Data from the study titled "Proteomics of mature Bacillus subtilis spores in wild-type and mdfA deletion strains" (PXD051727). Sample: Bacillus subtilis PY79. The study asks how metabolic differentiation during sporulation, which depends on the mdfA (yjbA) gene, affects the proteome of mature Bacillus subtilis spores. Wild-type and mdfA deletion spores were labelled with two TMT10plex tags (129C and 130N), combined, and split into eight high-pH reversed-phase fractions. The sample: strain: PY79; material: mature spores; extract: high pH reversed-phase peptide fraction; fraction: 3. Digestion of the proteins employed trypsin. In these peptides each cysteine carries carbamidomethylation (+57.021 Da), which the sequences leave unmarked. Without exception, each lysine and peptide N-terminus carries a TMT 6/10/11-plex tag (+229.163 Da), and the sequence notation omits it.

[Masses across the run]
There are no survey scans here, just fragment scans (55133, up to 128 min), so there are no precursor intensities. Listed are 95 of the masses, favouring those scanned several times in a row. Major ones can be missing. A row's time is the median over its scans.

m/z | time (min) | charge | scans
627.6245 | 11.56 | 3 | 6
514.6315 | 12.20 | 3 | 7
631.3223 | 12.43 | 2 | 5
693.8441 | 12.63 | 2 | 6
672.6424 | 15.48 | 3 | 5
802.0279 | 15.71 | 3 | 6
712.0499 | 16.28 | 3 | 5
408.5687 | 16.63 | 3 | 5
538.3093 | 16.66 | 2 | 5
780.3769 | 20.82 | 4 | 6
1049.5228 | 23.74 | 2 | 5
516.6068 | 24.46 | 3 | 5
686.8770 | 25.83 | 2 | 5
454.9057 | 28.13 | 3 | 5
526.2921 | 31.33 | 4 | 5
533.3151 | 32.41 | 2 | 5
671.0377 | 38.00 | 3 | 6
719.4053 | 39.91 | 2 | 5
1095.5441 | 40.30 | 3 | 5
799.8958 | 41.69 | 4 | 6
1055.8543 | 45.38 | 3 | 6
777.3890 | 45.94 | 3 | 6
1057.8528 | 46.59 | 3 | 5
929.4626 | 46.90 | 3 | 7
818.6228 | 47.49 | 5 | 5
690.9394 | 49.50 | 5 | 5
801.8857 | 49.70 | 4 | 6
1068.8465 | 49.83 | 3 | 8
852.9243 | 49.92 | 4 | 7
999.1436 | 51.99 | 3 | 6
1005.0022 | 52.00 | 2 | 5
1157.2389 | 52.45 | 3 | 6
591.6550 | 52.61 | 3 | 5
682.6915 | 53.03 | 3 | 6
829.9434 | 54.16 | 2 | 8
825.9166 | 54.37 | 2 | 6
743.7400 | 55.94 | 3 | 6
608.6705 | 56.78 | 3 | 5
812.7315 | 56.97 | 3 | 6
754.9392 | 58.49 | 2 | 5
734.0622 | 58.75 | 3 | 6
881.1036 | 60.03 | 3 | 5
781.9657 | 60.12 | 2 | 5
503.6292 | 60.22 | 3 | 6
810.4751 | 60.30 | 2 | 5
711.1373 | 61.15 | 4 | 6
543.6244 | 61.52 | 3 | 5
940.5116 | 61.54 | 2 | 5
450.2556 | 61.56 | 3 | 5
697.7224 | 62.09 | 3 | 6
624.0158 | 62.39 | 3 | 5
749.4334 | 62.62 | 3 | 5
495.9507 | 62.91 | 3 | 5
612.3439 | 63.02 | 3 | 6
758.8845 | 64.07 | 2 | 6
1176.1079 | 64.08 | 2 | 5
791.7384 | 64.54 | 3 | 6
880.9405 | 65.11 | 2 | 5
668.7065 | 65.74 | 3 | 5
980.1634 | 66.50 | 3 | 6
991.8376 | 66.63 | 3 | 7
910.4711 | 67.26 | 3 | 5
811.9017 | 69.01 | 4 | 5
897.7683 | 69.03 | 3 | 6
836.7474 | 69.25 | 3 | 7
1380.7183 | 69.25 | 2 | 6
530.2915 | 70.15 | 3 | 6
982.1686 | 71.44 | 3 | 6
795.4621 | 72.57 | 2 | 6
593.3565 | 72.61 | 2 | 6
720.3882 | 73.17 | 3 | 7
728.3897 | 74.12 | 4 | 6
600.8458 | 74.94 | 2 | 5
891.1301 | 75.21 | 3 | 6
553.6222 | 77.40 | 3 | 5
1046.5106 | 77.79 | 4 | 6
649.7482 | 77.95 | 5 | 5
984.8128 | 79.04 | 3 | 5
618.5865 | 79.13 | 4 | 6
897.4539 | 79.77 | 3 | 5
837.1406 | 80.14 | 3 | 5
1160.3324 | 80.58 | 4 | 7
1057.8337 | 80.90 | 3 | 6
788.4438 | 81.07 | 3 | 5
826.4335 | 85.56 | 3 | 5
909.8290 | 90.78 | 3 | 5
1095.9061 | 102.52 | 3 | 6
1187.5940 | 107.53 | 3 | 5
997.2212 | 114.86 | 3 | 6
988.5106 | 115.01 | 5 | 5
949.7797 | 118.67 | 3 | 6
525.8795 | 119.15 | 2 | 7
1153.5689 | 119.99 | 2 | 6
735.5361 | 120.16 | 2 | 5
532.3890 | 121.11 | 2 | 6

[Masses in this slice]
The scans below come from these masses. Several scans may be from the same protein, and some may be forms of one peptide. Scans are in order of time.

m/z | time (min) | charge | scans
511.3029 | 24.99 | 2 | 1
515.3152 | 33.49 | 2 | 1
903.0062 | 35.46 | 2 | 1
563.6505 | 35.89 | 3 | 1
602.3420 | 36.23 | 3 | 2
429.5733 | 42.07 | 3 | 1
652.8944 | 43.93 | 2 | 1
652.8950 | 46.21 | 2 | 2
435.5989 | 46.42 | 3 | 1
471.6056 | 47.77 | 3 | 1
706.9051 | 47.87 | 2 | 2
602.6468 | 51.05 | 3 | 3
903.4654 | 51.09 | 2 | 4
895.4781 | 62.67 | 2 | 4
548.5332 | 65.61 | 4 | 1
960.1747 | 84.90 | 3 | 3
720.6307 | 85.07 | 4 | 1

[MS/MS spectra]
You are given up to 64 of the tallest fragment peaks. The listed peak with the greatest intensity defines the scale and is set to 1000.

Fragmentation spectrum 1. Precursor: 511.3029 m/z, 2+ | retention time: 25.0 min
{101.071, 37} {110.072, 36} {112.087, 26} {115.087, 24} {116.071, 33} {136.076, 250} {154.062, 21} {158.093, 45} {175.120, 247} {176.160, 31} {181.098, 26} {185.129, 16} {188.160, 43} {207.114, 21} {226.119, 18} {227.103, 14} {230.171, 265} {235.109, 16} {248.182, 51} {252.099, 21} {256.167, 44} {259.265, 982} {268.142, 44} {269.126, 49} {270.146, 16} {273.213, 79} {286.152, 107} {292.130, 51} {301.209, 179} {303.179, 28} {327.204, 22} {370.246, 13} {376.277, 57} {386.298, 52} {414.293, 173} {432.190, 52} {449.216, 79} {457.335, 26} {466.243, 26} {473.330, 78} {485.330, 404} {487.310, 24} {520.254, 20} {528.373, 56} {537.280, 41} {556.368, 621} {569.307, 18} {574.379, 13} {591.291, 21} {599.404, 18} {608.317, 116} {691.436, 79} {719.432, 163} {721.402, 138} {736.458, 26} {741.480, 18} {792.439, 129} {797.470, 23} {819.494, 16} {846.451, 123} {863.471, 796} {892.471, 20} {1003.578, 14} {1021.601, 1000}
Ions assigned: 175.120 [y(1)], 303.179 [y(2)], 466.243 [y(3)], 537.280 [y(4)], 608.317 [y(5)], 721.402 [y(6)], 301.209 [b(1)], 414.293 [b(2)], 485.330 [b(3)], 556.368 [b(4)], 719.432 [b(5)], 158.093 [y(1)-NH3], 286.152 [y(2)-NH3], 449.216 [y(3)-NH3], 520.254 [y(4)-NH3], 591.291 [y(5)-NH3], 273.213 [a(1)], 386.298 [a(2)], 457.335 [a(3)], 528.373 [a(4)], 691.436 [a(5)], 1021.601 [prec], 256.167 [int. IAA], 101.071 [immonium Q], 112.087 [immonium R-NH3], 136.076 [immonium Y], 230.171 [tag ion]
Proposed peptides:
* AIAAYQR - 0.99

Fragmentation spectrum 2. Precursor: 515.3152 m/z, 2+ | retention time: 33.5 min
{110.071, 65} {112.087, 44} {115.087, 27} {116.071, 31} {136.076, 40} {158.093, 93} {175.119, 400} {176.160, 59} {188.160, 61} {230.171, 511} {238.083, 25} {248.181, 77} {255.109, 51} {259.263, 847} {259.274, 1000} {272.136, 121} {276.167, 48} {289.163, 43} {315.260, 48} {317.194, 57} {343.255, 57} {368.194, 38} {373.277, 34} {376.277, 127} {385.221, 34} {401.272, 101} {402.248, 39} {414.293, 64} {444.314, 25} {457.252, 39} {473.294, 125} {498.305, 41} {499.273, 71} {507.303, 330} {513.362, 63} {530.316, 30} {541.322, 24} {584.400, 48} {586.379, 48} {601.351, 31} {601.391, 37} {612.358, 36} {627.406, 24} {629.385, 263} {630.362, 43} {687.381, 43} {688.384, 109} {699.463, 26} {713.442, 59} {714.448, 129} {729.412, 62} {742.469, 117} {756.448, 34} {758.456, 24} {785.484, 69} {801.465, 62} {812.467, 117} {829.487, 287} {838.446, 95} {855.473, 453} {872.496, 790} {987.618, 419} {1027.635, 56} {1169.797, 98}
Ions assigned: 175.119 [y(1)], 317.194 [y(3)], 687.381 [y(7)], 343.255 [b(1)], 414.293 [b(2)], 513.362 [b(3)], 584.400 [b(4)], 713.442 [b(5)], 158.093 [y(1)-NH3], 315.260 [a(1)], 112.087 [immonium R-NH3], 230.171 [tag ion]
Proposed peptides:
* IAVAEAAR - 0.90

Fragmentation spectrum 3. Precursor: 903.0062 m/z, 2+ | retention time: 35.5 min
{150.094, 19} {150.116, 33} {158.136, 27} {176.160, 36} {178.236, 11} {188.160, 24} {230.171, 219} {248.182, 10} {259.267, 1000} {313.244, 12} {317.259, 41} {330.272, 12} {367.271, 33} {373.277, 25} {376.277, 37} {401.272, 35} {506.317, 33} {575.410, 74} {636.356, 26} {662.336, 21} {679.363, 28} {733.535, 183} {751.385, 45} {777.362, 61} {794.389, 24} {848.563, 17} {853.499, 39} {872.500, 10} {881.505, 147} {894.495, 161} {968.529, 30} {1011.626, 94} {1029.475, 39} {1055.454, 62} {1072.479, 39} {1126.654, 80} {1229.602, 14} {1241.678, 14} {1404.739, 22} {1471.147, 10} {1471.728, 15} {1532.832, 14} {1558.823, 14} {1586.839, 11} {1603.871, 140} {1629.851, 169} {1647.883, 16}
Ions assigned: 376.277 [y(1)], 733.535 [y(2)], 848.563 [y(3)], 1011.626 [y(4)], 506.317 [y(4)²⁺], 1126.654 [y(5)], 679.363 [b(4)], 794.389 [b(5)], 1072.479 [b(7)], 662.336 [b(4)-NH3], 777.362 [b(5)-NH3], 1055.454 [b(7)-NH3], 894.495 [prec-NH3²⁺], 636.356 [int. YDK], 751.385 [int. DYDK], 230.171 [tag ion]
Proposed peptides:
* QYTGDYDKK - 0.35
* QYTGDDYKK - 0.25
Two adjacent residues could be the other way round.

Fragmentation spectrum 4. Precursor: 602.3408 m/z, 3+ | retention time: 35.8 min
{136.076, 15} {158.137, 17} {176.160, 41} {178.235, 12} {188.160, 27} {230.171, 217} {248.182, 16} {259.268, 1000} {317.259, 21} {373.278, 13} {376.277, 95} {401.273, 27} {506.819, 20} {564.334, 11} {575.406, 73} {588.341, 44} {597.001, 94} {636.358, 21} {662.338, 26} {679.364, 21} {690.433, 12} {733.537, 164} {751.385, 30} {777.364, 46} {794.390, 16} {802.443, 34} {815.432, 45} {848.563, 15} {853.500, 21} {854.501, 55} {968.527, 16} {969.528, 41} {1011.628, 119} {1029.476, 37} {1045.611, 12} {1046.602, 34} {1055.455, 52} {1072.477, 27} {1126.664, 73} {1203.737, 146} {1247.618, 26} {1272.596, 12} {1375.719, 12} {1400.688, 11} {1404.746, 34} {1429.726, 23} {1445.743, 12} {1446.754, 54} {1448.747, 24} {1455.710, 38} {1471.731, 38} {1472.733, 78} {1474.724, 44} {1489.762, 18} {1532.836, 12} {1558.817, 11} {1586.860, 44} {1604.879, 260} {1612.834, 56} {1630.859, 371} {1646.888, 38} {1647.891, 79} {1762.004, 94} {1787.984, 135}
Ions assigned: 376.277 [y(1)], 733.537 [y(2)], 1011.628 [y(4)], 1126.664 [y(5)], 679.364 [b(4)], 794.390 [b(5)], 1072.477 [b(7)], 662.338 [b(4)-NH3], 777.364 [b(5)-NH3], 1055.455 [b(7)-NH3], 136.076 [immonium Y], 230.171 [tag ion]
Proposed peptides:
* QYTGDDYKK - 0.55

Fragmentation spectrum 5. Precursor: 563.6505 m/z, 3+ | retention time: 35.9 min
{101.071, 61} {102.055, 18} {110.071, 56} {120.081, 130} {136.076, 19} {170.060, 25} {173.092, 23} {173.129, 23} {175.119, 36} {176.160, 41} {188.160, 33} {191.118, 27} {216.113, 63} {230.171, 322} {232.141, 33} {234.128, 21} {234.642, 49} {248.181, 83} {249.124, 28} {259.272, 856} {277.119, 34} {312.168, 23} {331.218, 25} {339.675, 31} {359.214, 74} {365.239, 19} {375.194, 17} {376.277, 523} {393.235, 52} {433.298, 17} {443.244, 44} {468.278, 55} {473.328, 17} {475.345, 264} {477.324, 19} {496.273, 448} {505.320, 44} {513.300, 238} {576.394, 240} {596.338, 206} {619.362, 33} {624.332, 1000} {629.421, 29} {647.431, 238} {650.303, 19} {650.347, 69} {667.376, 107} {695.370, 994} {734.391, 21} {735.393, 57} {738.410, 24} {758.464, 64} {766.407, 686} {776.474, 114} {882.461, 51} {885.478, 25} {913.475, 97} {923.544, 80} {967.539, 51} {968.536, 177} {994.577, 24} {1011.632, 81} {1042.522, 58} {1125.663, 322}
Ions assigned: 376.277 [y(1)], 475.345 [y(2)], 576.394 [y(3)], 647.431 [y(4)], 776.474 [y(5)], 923.544 [y(6)], 994.577 [y(7)], 359.214 [b(1)], 496.273 [b(2)], 624.332 [b(3)], 695.370 [b(4)], 766.407 [b(5)], 913.475 [b(6)], 1042.522 [b(7)], 629.421 [y(4)-H2O], 758.464 [y(5)-H2O], 339.675 [b(4)-NH3²⁺], 375.194 [b(5)-NH3²⁺], 331.218 [a(1)], 468.278 [a(2)], 596.338 [a(3)], 667.376 [a(4)], 738.410 [a(5)], 885.478 [a(6)], 173.092 [int. AT], 249.124 [int. FE-CO], 277.119 [int. FE], 101.071 [immonium Q], 102.055 [immonium E], 110.071 [immonium H], 120.081 [immonium F], 230.171 [tag ion]
Proposed peptides:
* EHQAAFEATVK - 0.99

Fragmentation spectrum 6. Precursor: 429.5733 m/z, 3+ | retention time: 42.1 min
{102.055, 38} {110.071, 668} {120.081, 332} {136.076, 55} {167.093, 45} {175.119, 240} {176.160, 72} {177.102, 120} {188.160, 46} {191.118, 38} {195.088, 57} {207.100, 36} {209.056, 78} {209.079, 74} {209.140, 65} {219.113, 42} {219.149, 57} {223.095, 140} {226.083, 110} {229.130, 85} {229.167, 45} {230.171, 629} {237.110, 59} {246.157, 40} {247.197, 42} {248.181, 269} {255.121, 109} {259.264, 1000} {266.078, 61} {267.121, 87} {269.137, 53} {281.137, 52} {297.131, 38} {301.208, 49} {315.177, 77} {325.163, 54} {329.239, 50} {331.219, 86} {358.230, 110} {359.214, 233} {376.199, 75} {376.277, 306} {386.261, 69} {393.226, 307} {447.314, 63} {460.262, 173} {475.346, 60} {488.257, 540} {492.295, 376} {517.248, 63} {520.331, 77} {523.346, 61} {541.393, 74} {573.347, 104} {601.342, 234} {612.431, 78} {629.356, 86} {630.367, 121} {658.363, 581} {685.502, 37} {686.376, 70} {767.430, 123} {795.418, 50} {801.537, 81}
Ions assigned: 175.119 [y(1)], 246.157 [y(2)], 393.226 [y(3)], 492.295 [y(4)], 629.356 [y(5)], 315.177 [y(5)²⁺], 686.376 [y(6)], 359.214 [b(1)], 488.257 [b(2)], 601.342 [b(3)], 658.363 [b(4)], 795.418 [b(5)], 229.130 [y(2)-NH3], 376.199 [y(3)-NH3], 331.219 [a(1)], 460.262 [a(2)], 573.347 [a(3)], 630.367 [a(4)], 767.430 [a(5)], 167.093 [int. GH-CO], 191.118 [int. FA-CO], 195.088 [int. GH], 219.113 [int. FA], 102.055 [immonium E], 110.071 [immonium H], 120.081 [immonium F], 230.171 [tag ion]
Proposed peptides:
* EELGHVFAR - 0.99

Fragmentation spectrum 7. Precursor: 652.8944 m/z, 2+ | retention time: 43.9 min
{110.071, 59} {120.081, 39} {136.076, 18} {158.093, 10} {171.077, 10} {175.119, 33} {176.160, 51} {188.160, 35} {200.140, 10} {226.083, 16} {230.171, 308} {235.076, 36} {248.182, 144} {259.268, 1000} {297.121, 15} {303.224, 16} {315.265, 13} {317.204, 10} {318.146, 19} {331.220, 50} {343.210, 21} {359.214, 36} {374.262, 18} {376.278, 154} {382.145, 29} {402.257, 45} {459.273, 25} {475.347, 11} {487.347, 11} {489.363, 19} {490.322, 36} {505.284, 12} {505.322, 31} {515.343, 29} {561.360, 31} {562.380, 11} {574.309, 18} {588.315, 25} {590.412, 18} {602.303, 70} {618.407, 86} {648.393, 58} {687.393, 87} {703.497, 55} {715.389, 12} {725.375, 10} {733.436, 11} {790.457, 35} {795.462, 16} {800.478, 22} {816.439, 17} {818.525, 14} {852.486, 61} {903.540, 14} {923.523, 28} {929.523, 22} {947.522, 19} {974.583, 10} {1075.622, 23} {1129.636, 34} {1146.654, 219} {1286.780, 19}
Ions assigned: 376.278 [y(1)], 505.322 [y(2)], 618.407 [y(3)], 733.436 [y(4)], 790.457 [y(5)], 903.540 [y(6)], 974.583 [y(7)], 331.220 [b(1)], 402.257 [b(2)], 515.343 [b(3)], 687.393 [b(5)], 800.478 [b(6)], 929.523 [b(7)], 303.224 [a(1)], 374.262 [a(2)], 487.347 [a(3)], 230.171 [tag ion]
Proposed peptides:
* TAIGDIEK - 0.99

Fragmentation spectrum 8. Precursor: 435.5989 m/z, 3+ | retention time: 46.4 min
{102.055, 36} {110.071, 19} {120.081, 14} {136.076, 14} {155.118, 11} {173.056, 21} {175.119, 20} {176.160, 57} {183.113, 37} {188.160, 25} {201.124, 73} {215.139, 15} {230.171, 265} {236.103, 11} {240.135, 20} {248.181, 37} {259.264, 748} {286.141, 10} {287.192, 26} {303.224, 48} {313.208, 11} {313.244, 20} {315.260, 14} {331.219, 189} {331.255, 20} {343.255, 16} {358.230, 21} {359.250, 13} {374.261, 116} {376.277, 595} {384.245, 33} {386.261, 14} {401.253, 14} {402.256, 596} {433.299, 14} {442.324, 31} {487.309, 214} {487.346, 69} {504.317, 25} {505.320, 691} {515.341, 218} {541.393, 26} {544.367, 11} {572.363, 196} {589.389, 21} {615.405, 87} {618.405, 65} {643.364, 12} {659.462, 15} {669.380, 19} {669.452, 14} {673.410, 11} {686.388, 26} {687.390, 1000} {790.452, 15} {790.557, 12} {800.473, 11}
The same neutral mass as scan 7, in a different charge state, but 2 min later. Recurring here: that scan's b(2), b(3), b(5), b(6), y(1), y(2), y(3) and y(5).
Ions assigned: 376.277 [y(1)], 505.320 [y(2)], 618.405 [y(3)], 790.452 [y(5)], 331.219 [b(1)], 402.256 [b(2)], 515.341 [b(3)], 572.363 [b(4)], 687.390 [b(5)], 800.473 [b(6)], 359.250 [y(1)-NH3], 487.309 [y(2)-H2O], 384.245 [b(2)-H2O], 669.380 [b(5)-H2O], 303.224 [a(1)], 374.261 [a(2)], 487.346 [a(3)], 544.367 [a(4)], 173.056 [int. GD], 286.141 [int. IGD], 102.055 [immonium E], 230.171 [tag ion]
Proposed peptides:
* TAIGDIEK - 0.99

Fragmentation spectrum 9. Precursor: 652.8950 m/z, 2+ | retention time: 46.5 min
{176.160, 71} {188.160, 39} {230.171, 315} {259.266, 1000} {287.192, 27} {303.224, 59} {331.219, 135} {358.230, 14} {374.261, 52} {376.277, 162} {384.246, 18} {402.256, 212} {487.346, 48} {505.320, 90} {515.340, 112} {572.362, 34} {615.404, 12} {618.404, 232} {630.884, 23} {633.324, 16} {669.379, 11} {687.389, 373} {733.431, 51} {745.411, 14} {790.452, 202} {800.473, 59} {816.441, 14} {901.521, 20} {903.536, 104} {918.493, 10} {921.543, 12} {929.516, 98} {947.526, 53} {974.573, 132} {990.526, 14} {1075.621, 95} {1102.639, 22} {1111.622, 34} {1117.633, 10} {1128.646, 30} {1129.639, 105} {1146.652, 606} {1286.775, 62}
Same neutral mass as scan 8, in a different charge state and at about the same time. The peaks in common include that scan's b(3), b(4), b(5), b(6), y(1), y(2), y(3) and y(5).
Ions assigned: 376.277 [y(1)], 505.320 [y(2)], 618.404 [y(3)], 733.431 [y(4)], 790.452 [y(5)], 903.536 [y(6)], 974.573 [y(7)], 331.219 [b(1)], 402.256 [b(2)], 515.340 [b(3)], 572.362 [b(4)], 687.389 [b(5)], 800.473 [b(6)], 929.516 [b(7)], 384.246 [b(2)-H2O], 669.379 [b(5)-H2O], 303.224 [a(1)], 374.261 [a(2)], 487.346 [a(3)], 901.521 [a(7)], 230.171 [tag ion]
Proposed peptides:
* TAIGDIEK - 0.99

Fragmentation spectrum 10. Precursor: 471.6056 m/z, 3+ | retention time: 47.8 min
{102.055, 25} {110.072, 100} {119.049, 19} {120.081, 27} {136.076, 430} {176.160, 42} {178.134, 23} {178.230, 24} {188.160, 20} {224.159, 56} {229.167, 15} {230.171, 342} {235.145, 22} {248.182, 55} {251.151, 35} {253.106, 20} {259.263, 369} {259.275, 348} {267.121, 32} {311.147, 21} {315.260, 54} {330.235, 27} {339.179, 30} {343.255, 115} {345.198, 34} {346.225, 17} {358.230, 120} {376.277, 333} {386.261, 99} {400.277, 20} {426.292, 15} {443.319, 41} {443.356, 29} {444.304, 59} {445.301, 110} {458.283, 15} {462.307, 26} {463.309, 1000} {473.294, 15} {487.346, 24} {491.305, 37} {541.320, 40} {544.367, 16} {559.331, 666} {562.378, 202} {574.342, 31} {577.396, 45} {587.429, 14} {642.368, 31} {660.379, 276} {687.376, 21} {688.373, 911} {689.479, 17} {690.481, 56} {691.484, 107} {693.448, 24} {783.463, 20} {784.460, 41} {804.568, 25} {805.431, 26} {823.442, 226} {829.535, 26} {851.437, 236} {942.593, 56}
Ions assigned: 376.277 [y(1)], 463.309 [y(2)], 562.378 [y(3)], 343.255 [b(1)], 444.304 [b(2)], 559.331 [b(3)], 688.373 [b(4)], 851.437 [b(5)], 445.301 [y(2)-H2O], 544.367 [y(3)-H2O], 426.292 [b(2)-H2O], 541.320 [b(3)-H2O], 315.260 [a(1)], 660.379 [a(4)], 823.442 [a(5)], 102.055 [immonium E], 136.076 [immonium Y], 230.171 [tag ion]
Proposed peptides:
* LTDEYVSK - 0.99

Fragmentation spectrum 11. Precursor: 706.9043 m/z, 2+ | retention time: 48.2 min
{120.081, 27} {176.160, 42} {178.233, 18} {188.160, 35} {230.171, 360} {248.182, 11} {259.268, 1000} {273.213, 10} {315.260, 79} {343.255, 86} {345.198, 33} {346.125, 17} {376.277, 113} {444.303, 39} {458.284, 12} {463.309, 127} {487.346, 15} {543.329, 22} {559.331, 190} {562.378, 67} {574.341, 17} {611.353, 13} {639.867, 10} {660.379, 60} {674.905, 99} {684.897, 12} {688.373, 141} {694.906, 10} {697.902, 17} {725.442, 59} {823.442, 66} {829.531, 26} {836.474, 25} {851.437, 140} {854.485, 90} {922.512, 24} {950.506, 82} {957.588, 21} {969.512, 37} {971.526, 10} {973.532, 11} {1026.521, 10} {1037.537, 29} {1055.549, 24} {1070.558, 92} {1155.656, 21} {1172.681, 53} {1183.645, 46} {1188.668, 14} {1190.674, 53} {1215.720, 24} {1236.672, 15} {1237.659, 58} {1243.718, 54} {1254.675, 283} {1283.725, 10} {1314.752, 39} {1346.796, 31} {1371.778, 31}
The same neutral mass as scan 10, at another charge and at about the same time. Shared peaks include scan 10's b(1), b(2), b(3), b(4), b(5), y(1), y(2) and y(3).
Ions assigned: 376.277 [y(1)], 463.309 [y(2)], 562.378 [y(3)], 725.442 [y(4)], 854.485 [y(5)], 969.512 [y(6)], 1070.558 [y(7)], 343.255 [b(1)], 444.303 [b(2)], 559.331 [b(3)], 688.373 [b(4)], 851.437 [b(5)], 950.506 [b(6)], 1037.537 [b(7)], 836.474 [y(5)-H2O], 315.260 [a(1)], 660.379 [a(4)], 823.442 [a(5)], 922.512 [a(6)], 697.902 [prec-H2O²⁺], 346.125 [int. TDE], 230.171 [tag ion]
Proposed peptides:
* LTDEYVSK - 0.99

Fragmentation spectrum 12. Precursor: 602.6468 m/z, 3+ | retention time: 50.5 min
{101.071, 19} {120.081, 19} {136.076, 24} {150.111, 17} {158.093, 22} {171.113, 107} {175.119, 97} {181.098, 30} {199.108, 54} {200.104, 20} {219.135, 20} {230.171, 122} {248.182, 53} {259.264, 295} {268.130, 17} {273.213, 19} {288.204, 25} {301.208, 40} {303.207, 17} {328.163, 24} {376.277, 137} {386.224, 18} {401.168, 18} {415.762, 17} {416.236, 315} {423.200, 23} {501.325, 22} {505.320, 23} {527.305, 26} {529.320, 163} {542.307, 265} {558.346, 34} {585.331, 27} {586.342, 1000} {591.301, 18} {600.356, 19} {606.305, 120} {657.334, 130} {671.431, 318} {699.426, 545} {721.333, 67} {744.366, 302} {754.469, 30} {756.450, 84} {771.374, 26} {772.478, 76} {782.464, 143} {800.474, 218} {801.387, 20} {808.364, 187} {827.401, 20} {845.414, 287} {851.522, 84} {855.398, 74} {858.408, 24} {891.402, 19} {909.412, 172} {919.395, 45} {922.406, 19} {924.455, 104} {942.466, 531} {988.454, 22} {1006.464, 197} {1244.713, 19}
Ions assigned: 175.119 [y(1)], 288.204 [y(2)], 606.305 [y(5)], 721.333 [y(6)], 808.364 [y(7)], 909.412 [y(8)], 1006.464 [y(9)], 301.208 [b(1)], 416.236 [b(2)], 529.320 [b(3)], 586.342 [b(4)], 699.426 [b(5)], 800.474 [b(6)], 158.093 [y(1)-NH3], 542.307 [y(5)-CH4SO], 657.334 [y(6)-CH4SO], 845.414 [y(8)-CH4SO], 891.402 [y(8)-H2O], 942.466 [y(9)-CH4SO], 988.454 [y(9)-H2O], 744.366 [y(14)-H2O²⁺], 782.464 [b(6)-H2O], 273.213 [a(1)], 501.325 [a(3)], 558.346 [a(4)], 671.431 [a(5)], 772.478 [a(6)], 171.113 [int. LG], 181.098 [int. TP-H2O], 199.108 [int. TP], 401.168 [int. PTSD], 230.171 [tag ion]
Proposed peptides:
* ADLGLTPTSDGNM(ox)IR - 0.99

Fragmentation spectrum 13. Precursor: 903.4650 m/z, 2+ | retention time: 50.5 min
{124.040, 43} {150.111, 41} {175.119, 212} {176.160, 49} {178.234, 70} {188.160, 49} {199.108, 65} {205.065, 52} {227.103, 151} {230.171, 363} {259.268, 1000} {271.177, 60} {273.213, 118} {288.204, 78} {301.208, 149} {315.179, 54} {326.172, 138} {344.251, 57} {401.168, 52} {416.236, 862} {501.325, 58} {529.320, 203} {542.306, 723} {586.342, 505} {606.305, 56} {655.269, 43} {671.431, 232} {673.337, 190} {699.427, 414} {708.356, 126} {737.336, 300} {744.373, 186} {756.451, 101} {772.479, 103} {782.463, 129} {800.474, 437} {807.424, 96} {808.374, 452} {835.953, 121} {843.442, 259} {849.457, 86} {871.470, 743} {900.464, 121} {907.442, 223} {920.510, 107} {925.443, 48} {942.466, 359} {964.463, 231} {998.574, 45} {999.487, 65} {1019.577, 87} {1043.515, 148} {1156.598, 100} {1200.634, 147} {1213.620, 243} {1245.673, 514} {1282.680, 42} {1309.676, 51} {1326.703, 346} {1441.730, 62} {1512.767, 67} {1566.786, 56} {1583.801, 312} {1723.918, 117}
The same neutral mass as scan 12, at another charge and at about the same time. The peaks in common include that scan's b(2), b(3), b(4), b(5), b(6), y(1), y(2) and y(5).
Ions assigned: 175.119 [y(1)], 288.204 [y(2)], 606.305 [y(5)], 301.208 [b(1)], 416.236 [b(2)], 529.320 [b(3)], 586.342 [b(4)], 699.427 [b(5)], 800.474 [b(6)], 998.574 [b(8)], 1200.634 [b(10)], 271.177 [y(2)-NH3], 542.306 [y(5)-CH4SO], 942.466 [y(9)-CH4SO], 1043.515 [y(10)-CH4SO], 1156.598 [y(11)-CH4SO], 1213.620 [y(12)-CH4SO], 1326.703 [y(13)-CH4SO], 1441.730 [y(14)-CH4SO], 782.463 [b(6)-H2O], 273.213 [a(1)], 501.325 [a(3)], 671.431 [a(5)], 772.479 [a(6)], 871.470 [prec-CH4SO²⁺], 401.168 [int. PTSD], 230.171 [tag ion]
Proposed peptides:
* ADLGLTPTSDGNM(ox)IR - 0.99

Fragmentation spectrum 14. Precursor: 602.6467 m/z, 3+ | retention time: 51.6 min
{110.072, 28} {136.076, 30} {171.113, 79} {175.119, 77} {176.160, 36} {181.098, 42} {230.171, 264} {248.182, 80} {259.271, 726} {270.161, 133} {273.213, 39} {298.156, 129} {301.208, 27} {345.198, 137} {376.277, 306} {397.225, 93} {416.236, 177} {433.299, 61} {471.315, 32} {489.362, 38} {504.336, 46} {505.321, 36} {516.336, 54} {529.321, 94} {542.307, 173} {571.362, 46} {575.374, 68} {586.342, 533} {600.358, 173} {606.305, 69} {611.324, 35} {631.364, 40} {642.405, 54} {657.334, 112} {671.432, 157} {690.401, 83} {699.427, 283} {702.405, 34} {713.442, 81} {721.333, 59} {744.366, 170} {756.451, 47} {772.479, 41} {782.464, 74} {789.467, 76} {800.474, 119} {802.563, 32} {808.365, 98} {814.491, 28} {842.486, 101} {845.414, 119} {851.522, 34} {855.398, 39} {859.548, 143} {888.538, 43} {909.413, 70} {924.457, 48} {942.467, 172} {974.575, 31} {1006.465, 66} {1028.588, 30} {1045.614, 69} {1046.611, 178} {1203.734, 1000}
The same precursor as scan 12. Shared peaks include scan 12's b(5), b(6), y(1), y(5), y(6), y(7), y(8) and y(9).
Ions assigned: 175.119 [y(1)], 606.305 [y(5)], 721.333 [y(6)], 808.365 [y(7)], 909.413 [y(8)], 1006.465 [y(9)], 301.208 [b(1)], 416.236 [b(2)], 529.321 [b(3)], 586.342 [b(4)], 699.427 [b(5)], 800.474 [b(6)], 542.307 [y(5)-CH4SO], 657.334 [y(6)-CH4SO], 845.414 [y(8)-CH4SO], 942.467 [y(9)-CH4SO], 744.366 [y(14)-H2O²⁺], 782.464 [b(6)-H2O], 273.213 [a(1)], 671.432 [a(5)], 772.479 [a(6)], 230.171 [tag ion]
Proposed peptides:
* ADLGLTPTSDGNM(ox)IR - 0.99

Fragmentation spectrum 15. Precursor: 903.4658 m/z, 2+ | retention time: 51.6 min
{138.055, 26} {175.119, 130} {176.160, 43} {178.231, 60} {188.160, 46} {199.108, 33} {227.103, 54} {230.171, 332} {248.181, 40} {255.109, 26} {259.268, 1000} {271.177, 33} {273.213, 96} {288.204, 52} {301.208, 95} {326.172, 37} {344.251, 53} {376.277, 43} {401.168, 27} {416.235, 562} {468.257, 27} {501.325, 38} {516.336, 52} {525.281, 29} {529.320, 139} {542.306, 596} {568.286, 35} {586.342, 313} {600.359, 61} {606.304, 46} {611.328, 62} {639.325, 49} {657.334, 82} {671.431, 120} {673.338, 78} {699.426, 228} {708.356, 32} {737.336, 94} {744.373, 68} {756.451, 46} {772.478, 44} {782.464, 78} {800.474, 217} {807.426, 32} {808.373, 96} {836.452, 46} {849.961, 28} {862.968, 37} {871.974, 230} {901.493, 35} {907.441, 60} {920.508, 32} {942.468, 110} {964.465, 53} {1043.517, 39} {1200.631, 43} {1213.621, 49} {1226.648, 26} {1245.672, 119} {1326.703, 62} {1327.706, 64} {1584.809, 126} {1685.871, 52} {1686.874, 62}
Same neutral mass as scan 14, at another charge and at about the same time. Shared peaks include scan 14's b(1), b(2), b(3), b(4), b(5), b(6), y(1) and y(5).
Ions assigned: 175.119 [y(1)], 288.204 [y(2)], 606.304 [y(5)], 301.208 [b(1)], 416.235 [b(2)], 529.320 [b(3)], 586.342 [b(4)], 699.426 [b(5)], 800.474 [b(6)], 1200.631 [b(10)], 271.177 [y(2)-NH3], 542.306 [y(5)-CH4SO], 657.334 [y(6)-CH4SO], 942.468 [y(9)-CH4SO], 1043.517 [y(10)-CH4SO], 1213.621 [y(12)-CH4SO], 1326.703 [y(13)-CH4SO], 782.464 [b(6)-H2O], 273.213 [a(1)], 501.325 [a(3)], 671.431 [a(5)], 772.478 [a(6)], 401.168 [int. PTSD], 230.171 [tag ion], 1327.706 [y(13)-CH4SO 13C]
Proposed peptides:
* ADLGLTPTSDGNM(ox)IR - 0.99

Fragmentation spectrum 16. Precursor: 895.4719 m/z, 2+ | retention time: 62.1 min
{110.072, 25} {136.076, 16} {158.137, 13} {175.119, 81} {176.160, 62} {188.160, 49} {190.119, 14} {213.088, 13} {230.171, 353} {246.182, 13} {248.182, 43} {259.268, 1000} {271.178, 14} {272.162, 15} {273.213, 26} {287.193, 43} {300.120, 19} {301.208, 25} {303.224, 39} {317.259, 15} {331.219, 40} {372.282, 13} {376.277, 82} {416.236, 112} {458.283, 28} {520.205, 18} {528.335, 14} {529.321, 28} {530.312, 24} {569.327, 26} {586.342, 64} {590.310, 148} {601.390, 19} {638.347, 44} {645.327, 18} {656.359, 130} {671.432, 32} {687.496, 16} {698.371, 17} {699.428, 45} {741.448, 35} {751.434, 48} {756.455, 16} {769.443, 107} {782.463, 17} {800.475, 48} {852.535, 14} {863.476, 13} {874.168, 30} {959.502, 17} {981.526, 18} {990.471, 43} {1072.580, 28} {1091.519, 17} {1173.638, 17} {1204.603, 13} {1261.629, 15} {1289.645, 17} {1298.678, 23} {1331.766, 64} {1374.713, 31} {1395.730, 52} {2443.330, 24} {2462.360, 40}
Against scan 13, this peptide measures about 15.99 Da lighter. Recurring here: scan 13's b(1), b(2), b(3), b(4), b(5), b(6) and y(1). Moved by the same mass: scan 13's y(5) to 590.310.
Ions assigned: 175.119 [y(1)], 590.310 [y(5)], 990.471 [y(9)], 1091.519 [y(10)], 1204.603 [y(11)], 1261.629 [y(12)], 1374.713 [y(13)], 301.208 [b(1)], 416.236 [b(2)], 529.321 [b(3)], 586.342 [b(4)], 699.428 [b(5)], 800.475 [b(6)], 271.178 [y(2)-NH3], 782.463 [b(6)-H2O], 273.213 [a(1)], 671.432 [a(5)], 272.162 [int. GLT], 230.171 [tag ion]
Proposed peptides:
* ADLGLTPTSDGNMIR - 0.99

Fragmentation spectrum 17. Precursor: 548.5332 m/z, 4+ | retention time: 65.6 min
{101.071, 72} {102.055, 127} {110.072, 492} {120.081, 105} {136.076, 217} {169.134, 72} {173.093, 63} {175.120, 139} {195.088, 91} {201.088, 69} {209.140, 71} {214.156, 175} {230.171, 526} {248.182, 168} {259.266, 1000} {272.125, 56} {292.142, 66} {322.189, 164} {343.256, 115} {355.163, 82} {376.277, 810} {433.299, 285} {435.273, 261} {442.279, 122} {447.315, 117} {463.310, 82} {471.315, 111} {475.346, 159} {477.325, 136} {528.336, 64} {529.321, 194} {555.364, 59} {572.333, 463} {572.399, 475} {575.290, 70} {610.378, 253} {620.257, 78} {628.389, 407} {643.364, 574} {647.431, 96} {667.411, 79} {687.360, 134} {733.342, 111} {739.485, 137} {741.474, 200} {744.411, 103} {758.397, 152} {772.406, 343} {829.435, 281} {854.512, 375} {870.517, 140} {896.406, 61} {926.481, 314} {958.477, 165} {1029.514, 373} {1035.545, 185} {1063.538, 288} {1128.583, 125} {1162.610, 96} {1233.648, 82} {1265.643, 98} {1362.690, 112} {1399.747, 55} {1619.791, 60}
Ions assigned: 175.120 [y(1)], 322.189 [y(2)], 435.273 [y(3)], 572.333 [y(4)], 687.360 [y(5)], 758.397 [y(6)], 829.435 [y(7)], 958.477 [y(8)], 1029.514 [y(9)], 1128.583 [y(10)], 1265.643 [y(11)], 343.256 [b(1)], 471.315 [b(2)], 528.336 [b(3)], 643.364 [b(4)], 772.406 [b(5)], 926.481 [b(7)], 1063.538 [b(8)], 1162.610 [b(9)], 1233.648 [b(10)], 1362.690 [b(11)], 1619.791 [b(14)], 744.411 [a(5)], 1035.545 [a(8)], 173.093 [int. AE-CO], 195.088 [int. GH], 201.088 [int. AE], 272.125 [int. AEA], 292.142 [int. PGH], 101.071 [immonium Q], 102.055 [immonium E], 110.072 [immonium H], 120.081 [immonium F], 230.171 [tag ion]
Proposed peptides:
* LQGDEPGHVAEAADHIFR - 0.99
Likely interfering peptide: VAEVIEAEPVK (3+), giving 376.277 [y(1)], 475.346 [y(2)], 529.321 [b(3)], 572.399 [y(3)], 628.389 [b(4)], 741.474 [b(5)], 870.517 [b(6)]

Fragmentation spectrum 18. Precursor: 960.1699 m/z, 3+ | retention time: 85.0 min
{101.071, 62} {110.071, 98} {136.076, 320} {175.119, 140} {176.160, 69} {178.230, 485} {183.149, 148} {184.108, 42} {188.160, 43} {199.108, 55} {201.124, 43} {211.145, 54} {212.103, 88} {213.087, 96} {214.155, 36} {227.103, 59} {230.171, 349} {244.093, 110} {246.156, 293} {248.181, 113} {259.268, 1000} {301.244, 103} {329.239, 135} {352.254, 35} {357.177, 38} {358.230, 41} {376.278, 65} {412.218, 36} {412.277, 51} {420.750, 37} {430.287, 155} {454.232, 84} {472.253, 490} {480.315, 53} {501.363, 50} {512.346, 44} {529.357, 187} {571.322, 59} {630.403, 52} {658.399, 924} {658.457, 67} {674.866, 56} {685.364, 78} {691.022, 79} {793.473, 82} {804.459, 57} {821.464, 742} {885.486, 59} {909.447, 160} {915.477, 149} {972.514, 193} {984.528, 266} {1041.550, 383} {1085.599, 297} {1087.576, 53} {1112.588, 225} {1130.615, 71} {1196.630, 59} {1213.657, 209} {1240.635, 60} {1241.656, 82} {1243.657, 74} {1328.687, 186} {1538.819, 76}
Ions assigned: 175.119 [y(1)], 246.156 [y(2)], 472.253 [y(4)], 571.322 [y(5)], 685.364 [y(6)], 885.486 [y(8)], 972.514 [y(9)], 1085.599 [y(10)], 1213.657 [y(11)], 329.239 [b(1)], 430.287 [b(2)], 529.357 [b(3)], 658.399 [b(4)], 821.464 [b(5)], 984.528 [b(6)], 1041.550 [b(7)], 1112.588 [b(8)], 1240.635 [b(9)], 1196.630 [y(11)-NH3], 412.277 [b(2)-H2O], 301.244 [a(1)], 501.363 [a(3)], 630.403 [a(4)], 793.473 [a(5)], 183.149 [int. PL-CO], 199.108 [int. TP], 201.124 [int. TV], 211.145 [int. PL], 227.103 [int. PE], 101.071 [immonium Q], 136.076 [immonium Y], 230.171 [tag ion]
Proposed peptides:
* VTVEYYGAQTPLNQLSSINVPEAR - 0.90

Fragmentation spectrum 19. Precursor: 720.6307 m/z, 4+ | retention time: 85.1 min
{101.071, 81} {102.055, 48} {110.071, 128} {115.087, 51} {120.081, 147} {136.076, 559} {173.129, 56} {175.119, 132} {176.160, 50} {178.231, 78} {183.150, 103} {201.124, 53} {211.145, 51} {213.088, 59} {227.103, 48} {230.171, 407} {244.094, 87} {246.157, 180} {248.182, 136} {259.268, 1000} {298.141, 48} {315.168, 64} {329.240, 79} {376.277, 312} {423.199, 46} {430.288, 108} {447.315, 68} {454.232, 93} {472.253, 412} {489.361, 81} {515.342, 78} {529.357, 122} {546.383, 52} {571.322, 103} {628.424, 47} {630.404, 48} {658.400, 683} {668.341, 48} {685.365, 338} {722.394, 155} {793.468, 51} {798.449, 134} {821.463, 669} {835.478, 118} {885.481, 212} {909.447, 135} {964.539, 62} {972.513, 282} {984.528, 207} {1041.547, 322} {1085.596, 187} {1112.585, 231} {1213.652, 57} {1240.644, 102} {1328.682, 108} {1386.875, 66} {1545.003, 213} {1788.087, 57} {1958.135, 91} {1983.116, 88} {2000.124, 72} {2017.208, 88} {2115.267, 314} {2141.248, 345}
Against scan 18, the neutral mass is about 1.01 Da heavier. Recurring here: that scan's y(2), y(4), y(5), y(6), y(8), y(9), y(10) and y(11).
Ions assigned: 175.119 [y(1)], 246.157 [y(2)], 472.253 [y(4)], 571.322 [y(5)], 685.365 [y(6)], 798.449 [y(7)], 885.481 [y(8)], 972.513 [y(9)], 1085.596 [y(10)], 1213.652 [y(11)], 1328.682 [y(12)], 329.240 [b(1)], 430.288 [b(2)], 529.357 [b(3)], 658.400 [b(4)], 821.463 [b(5)], 984.528 [b(6)], 1041.547 [b(7)], 1112.585 [b(8)], 1240.644 [b(9)], 668.341 [y(6)-NH3], 630.404 [a(4)], 793.468 [a(5)], 173.129 [int. TV-CO], 183.150 [int. PL-CO], 201.124 [int. TV], 211.145 [int. PL], 227.103 [int. PE], 244.094 [int. N(deam)Q], 298.141 [int. PEA], 315.168 [int. SIN], 454.232 [int. PLN(deam)Q], 101.071 [immonium Q], 102.055 [immonium E], 136.076 [immonium Y], 230.171 [tag ion]
Proposed peptides:
* VTVEYYGAQTPLN(deam)QLSSINVPEAR - 0.85

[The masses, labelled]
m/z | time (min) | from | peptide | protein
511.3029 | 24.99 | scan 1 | AIAAYQR | frr
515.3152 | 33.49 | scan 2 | IAVAEAAR | purL
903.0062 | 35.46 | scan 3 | QYTGDYDKK (only a guess) | -
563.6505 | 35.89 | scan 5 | EHQAAFEATVK | purL
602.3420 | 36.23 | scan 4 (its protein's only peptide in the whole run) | QYTGDDYKK (uncertain) | ADP-ribosyltransferase (A0AC61YXQ4), if the peptide is right (rests on one peptide)
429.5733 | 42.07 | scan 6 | EELGHVFAR | galT
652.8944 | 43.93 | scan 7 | TAIGDIEK | frr
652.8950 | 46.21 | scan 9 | TAIGDIEK | frr
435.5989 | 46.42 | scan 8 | TAIGDIEK | frr
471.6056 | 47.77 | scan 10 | LTDEYVSK | frr
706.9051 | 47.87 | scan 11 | LTDEYVSK | frr
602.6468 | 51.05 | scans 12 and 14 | ADLGLTPTSDGNM(ox)IR | frr
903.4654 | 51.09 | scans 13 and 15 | ADLGLTPTSDGNM(ox)IR | frr
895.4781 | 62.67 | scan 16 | ADLGLTPTSDGNMIR | frr
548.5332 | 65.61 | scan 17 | LQGDEPGHVAEAADHIFR | galT
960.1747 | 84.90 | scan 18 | VTVEYYGAQTPLNQLSSINVPEAR | frr
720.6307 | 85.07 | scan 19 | VTVEYYGAQTPLN(deam)QLSSINVPEAR | frr

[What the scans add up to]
- Scans 1, 7, 8, 9, 10, 11, 12, 13, 14, 15, 16, 18 and 19: 5 peptides of Ribosome-recycling factor (frr, P81101). These scans cover residues 16-22, 40-63, 73-80, 85-99 and 163-170 of its 185 residues.
- Scans 2 and 5: 2 peptides of Phosphoribosylformylglycinamidine synthase subunit PurL (purL, P12042). These scans cover residues 479-486 and 684-694 of its 742 residues.
- Scans 6 and 17: 2 peptides of Galactose-1-phosphate uridylyltransferase (galT, P39575). These scans cover residues 316-333 and 470-478 of its 513 residues.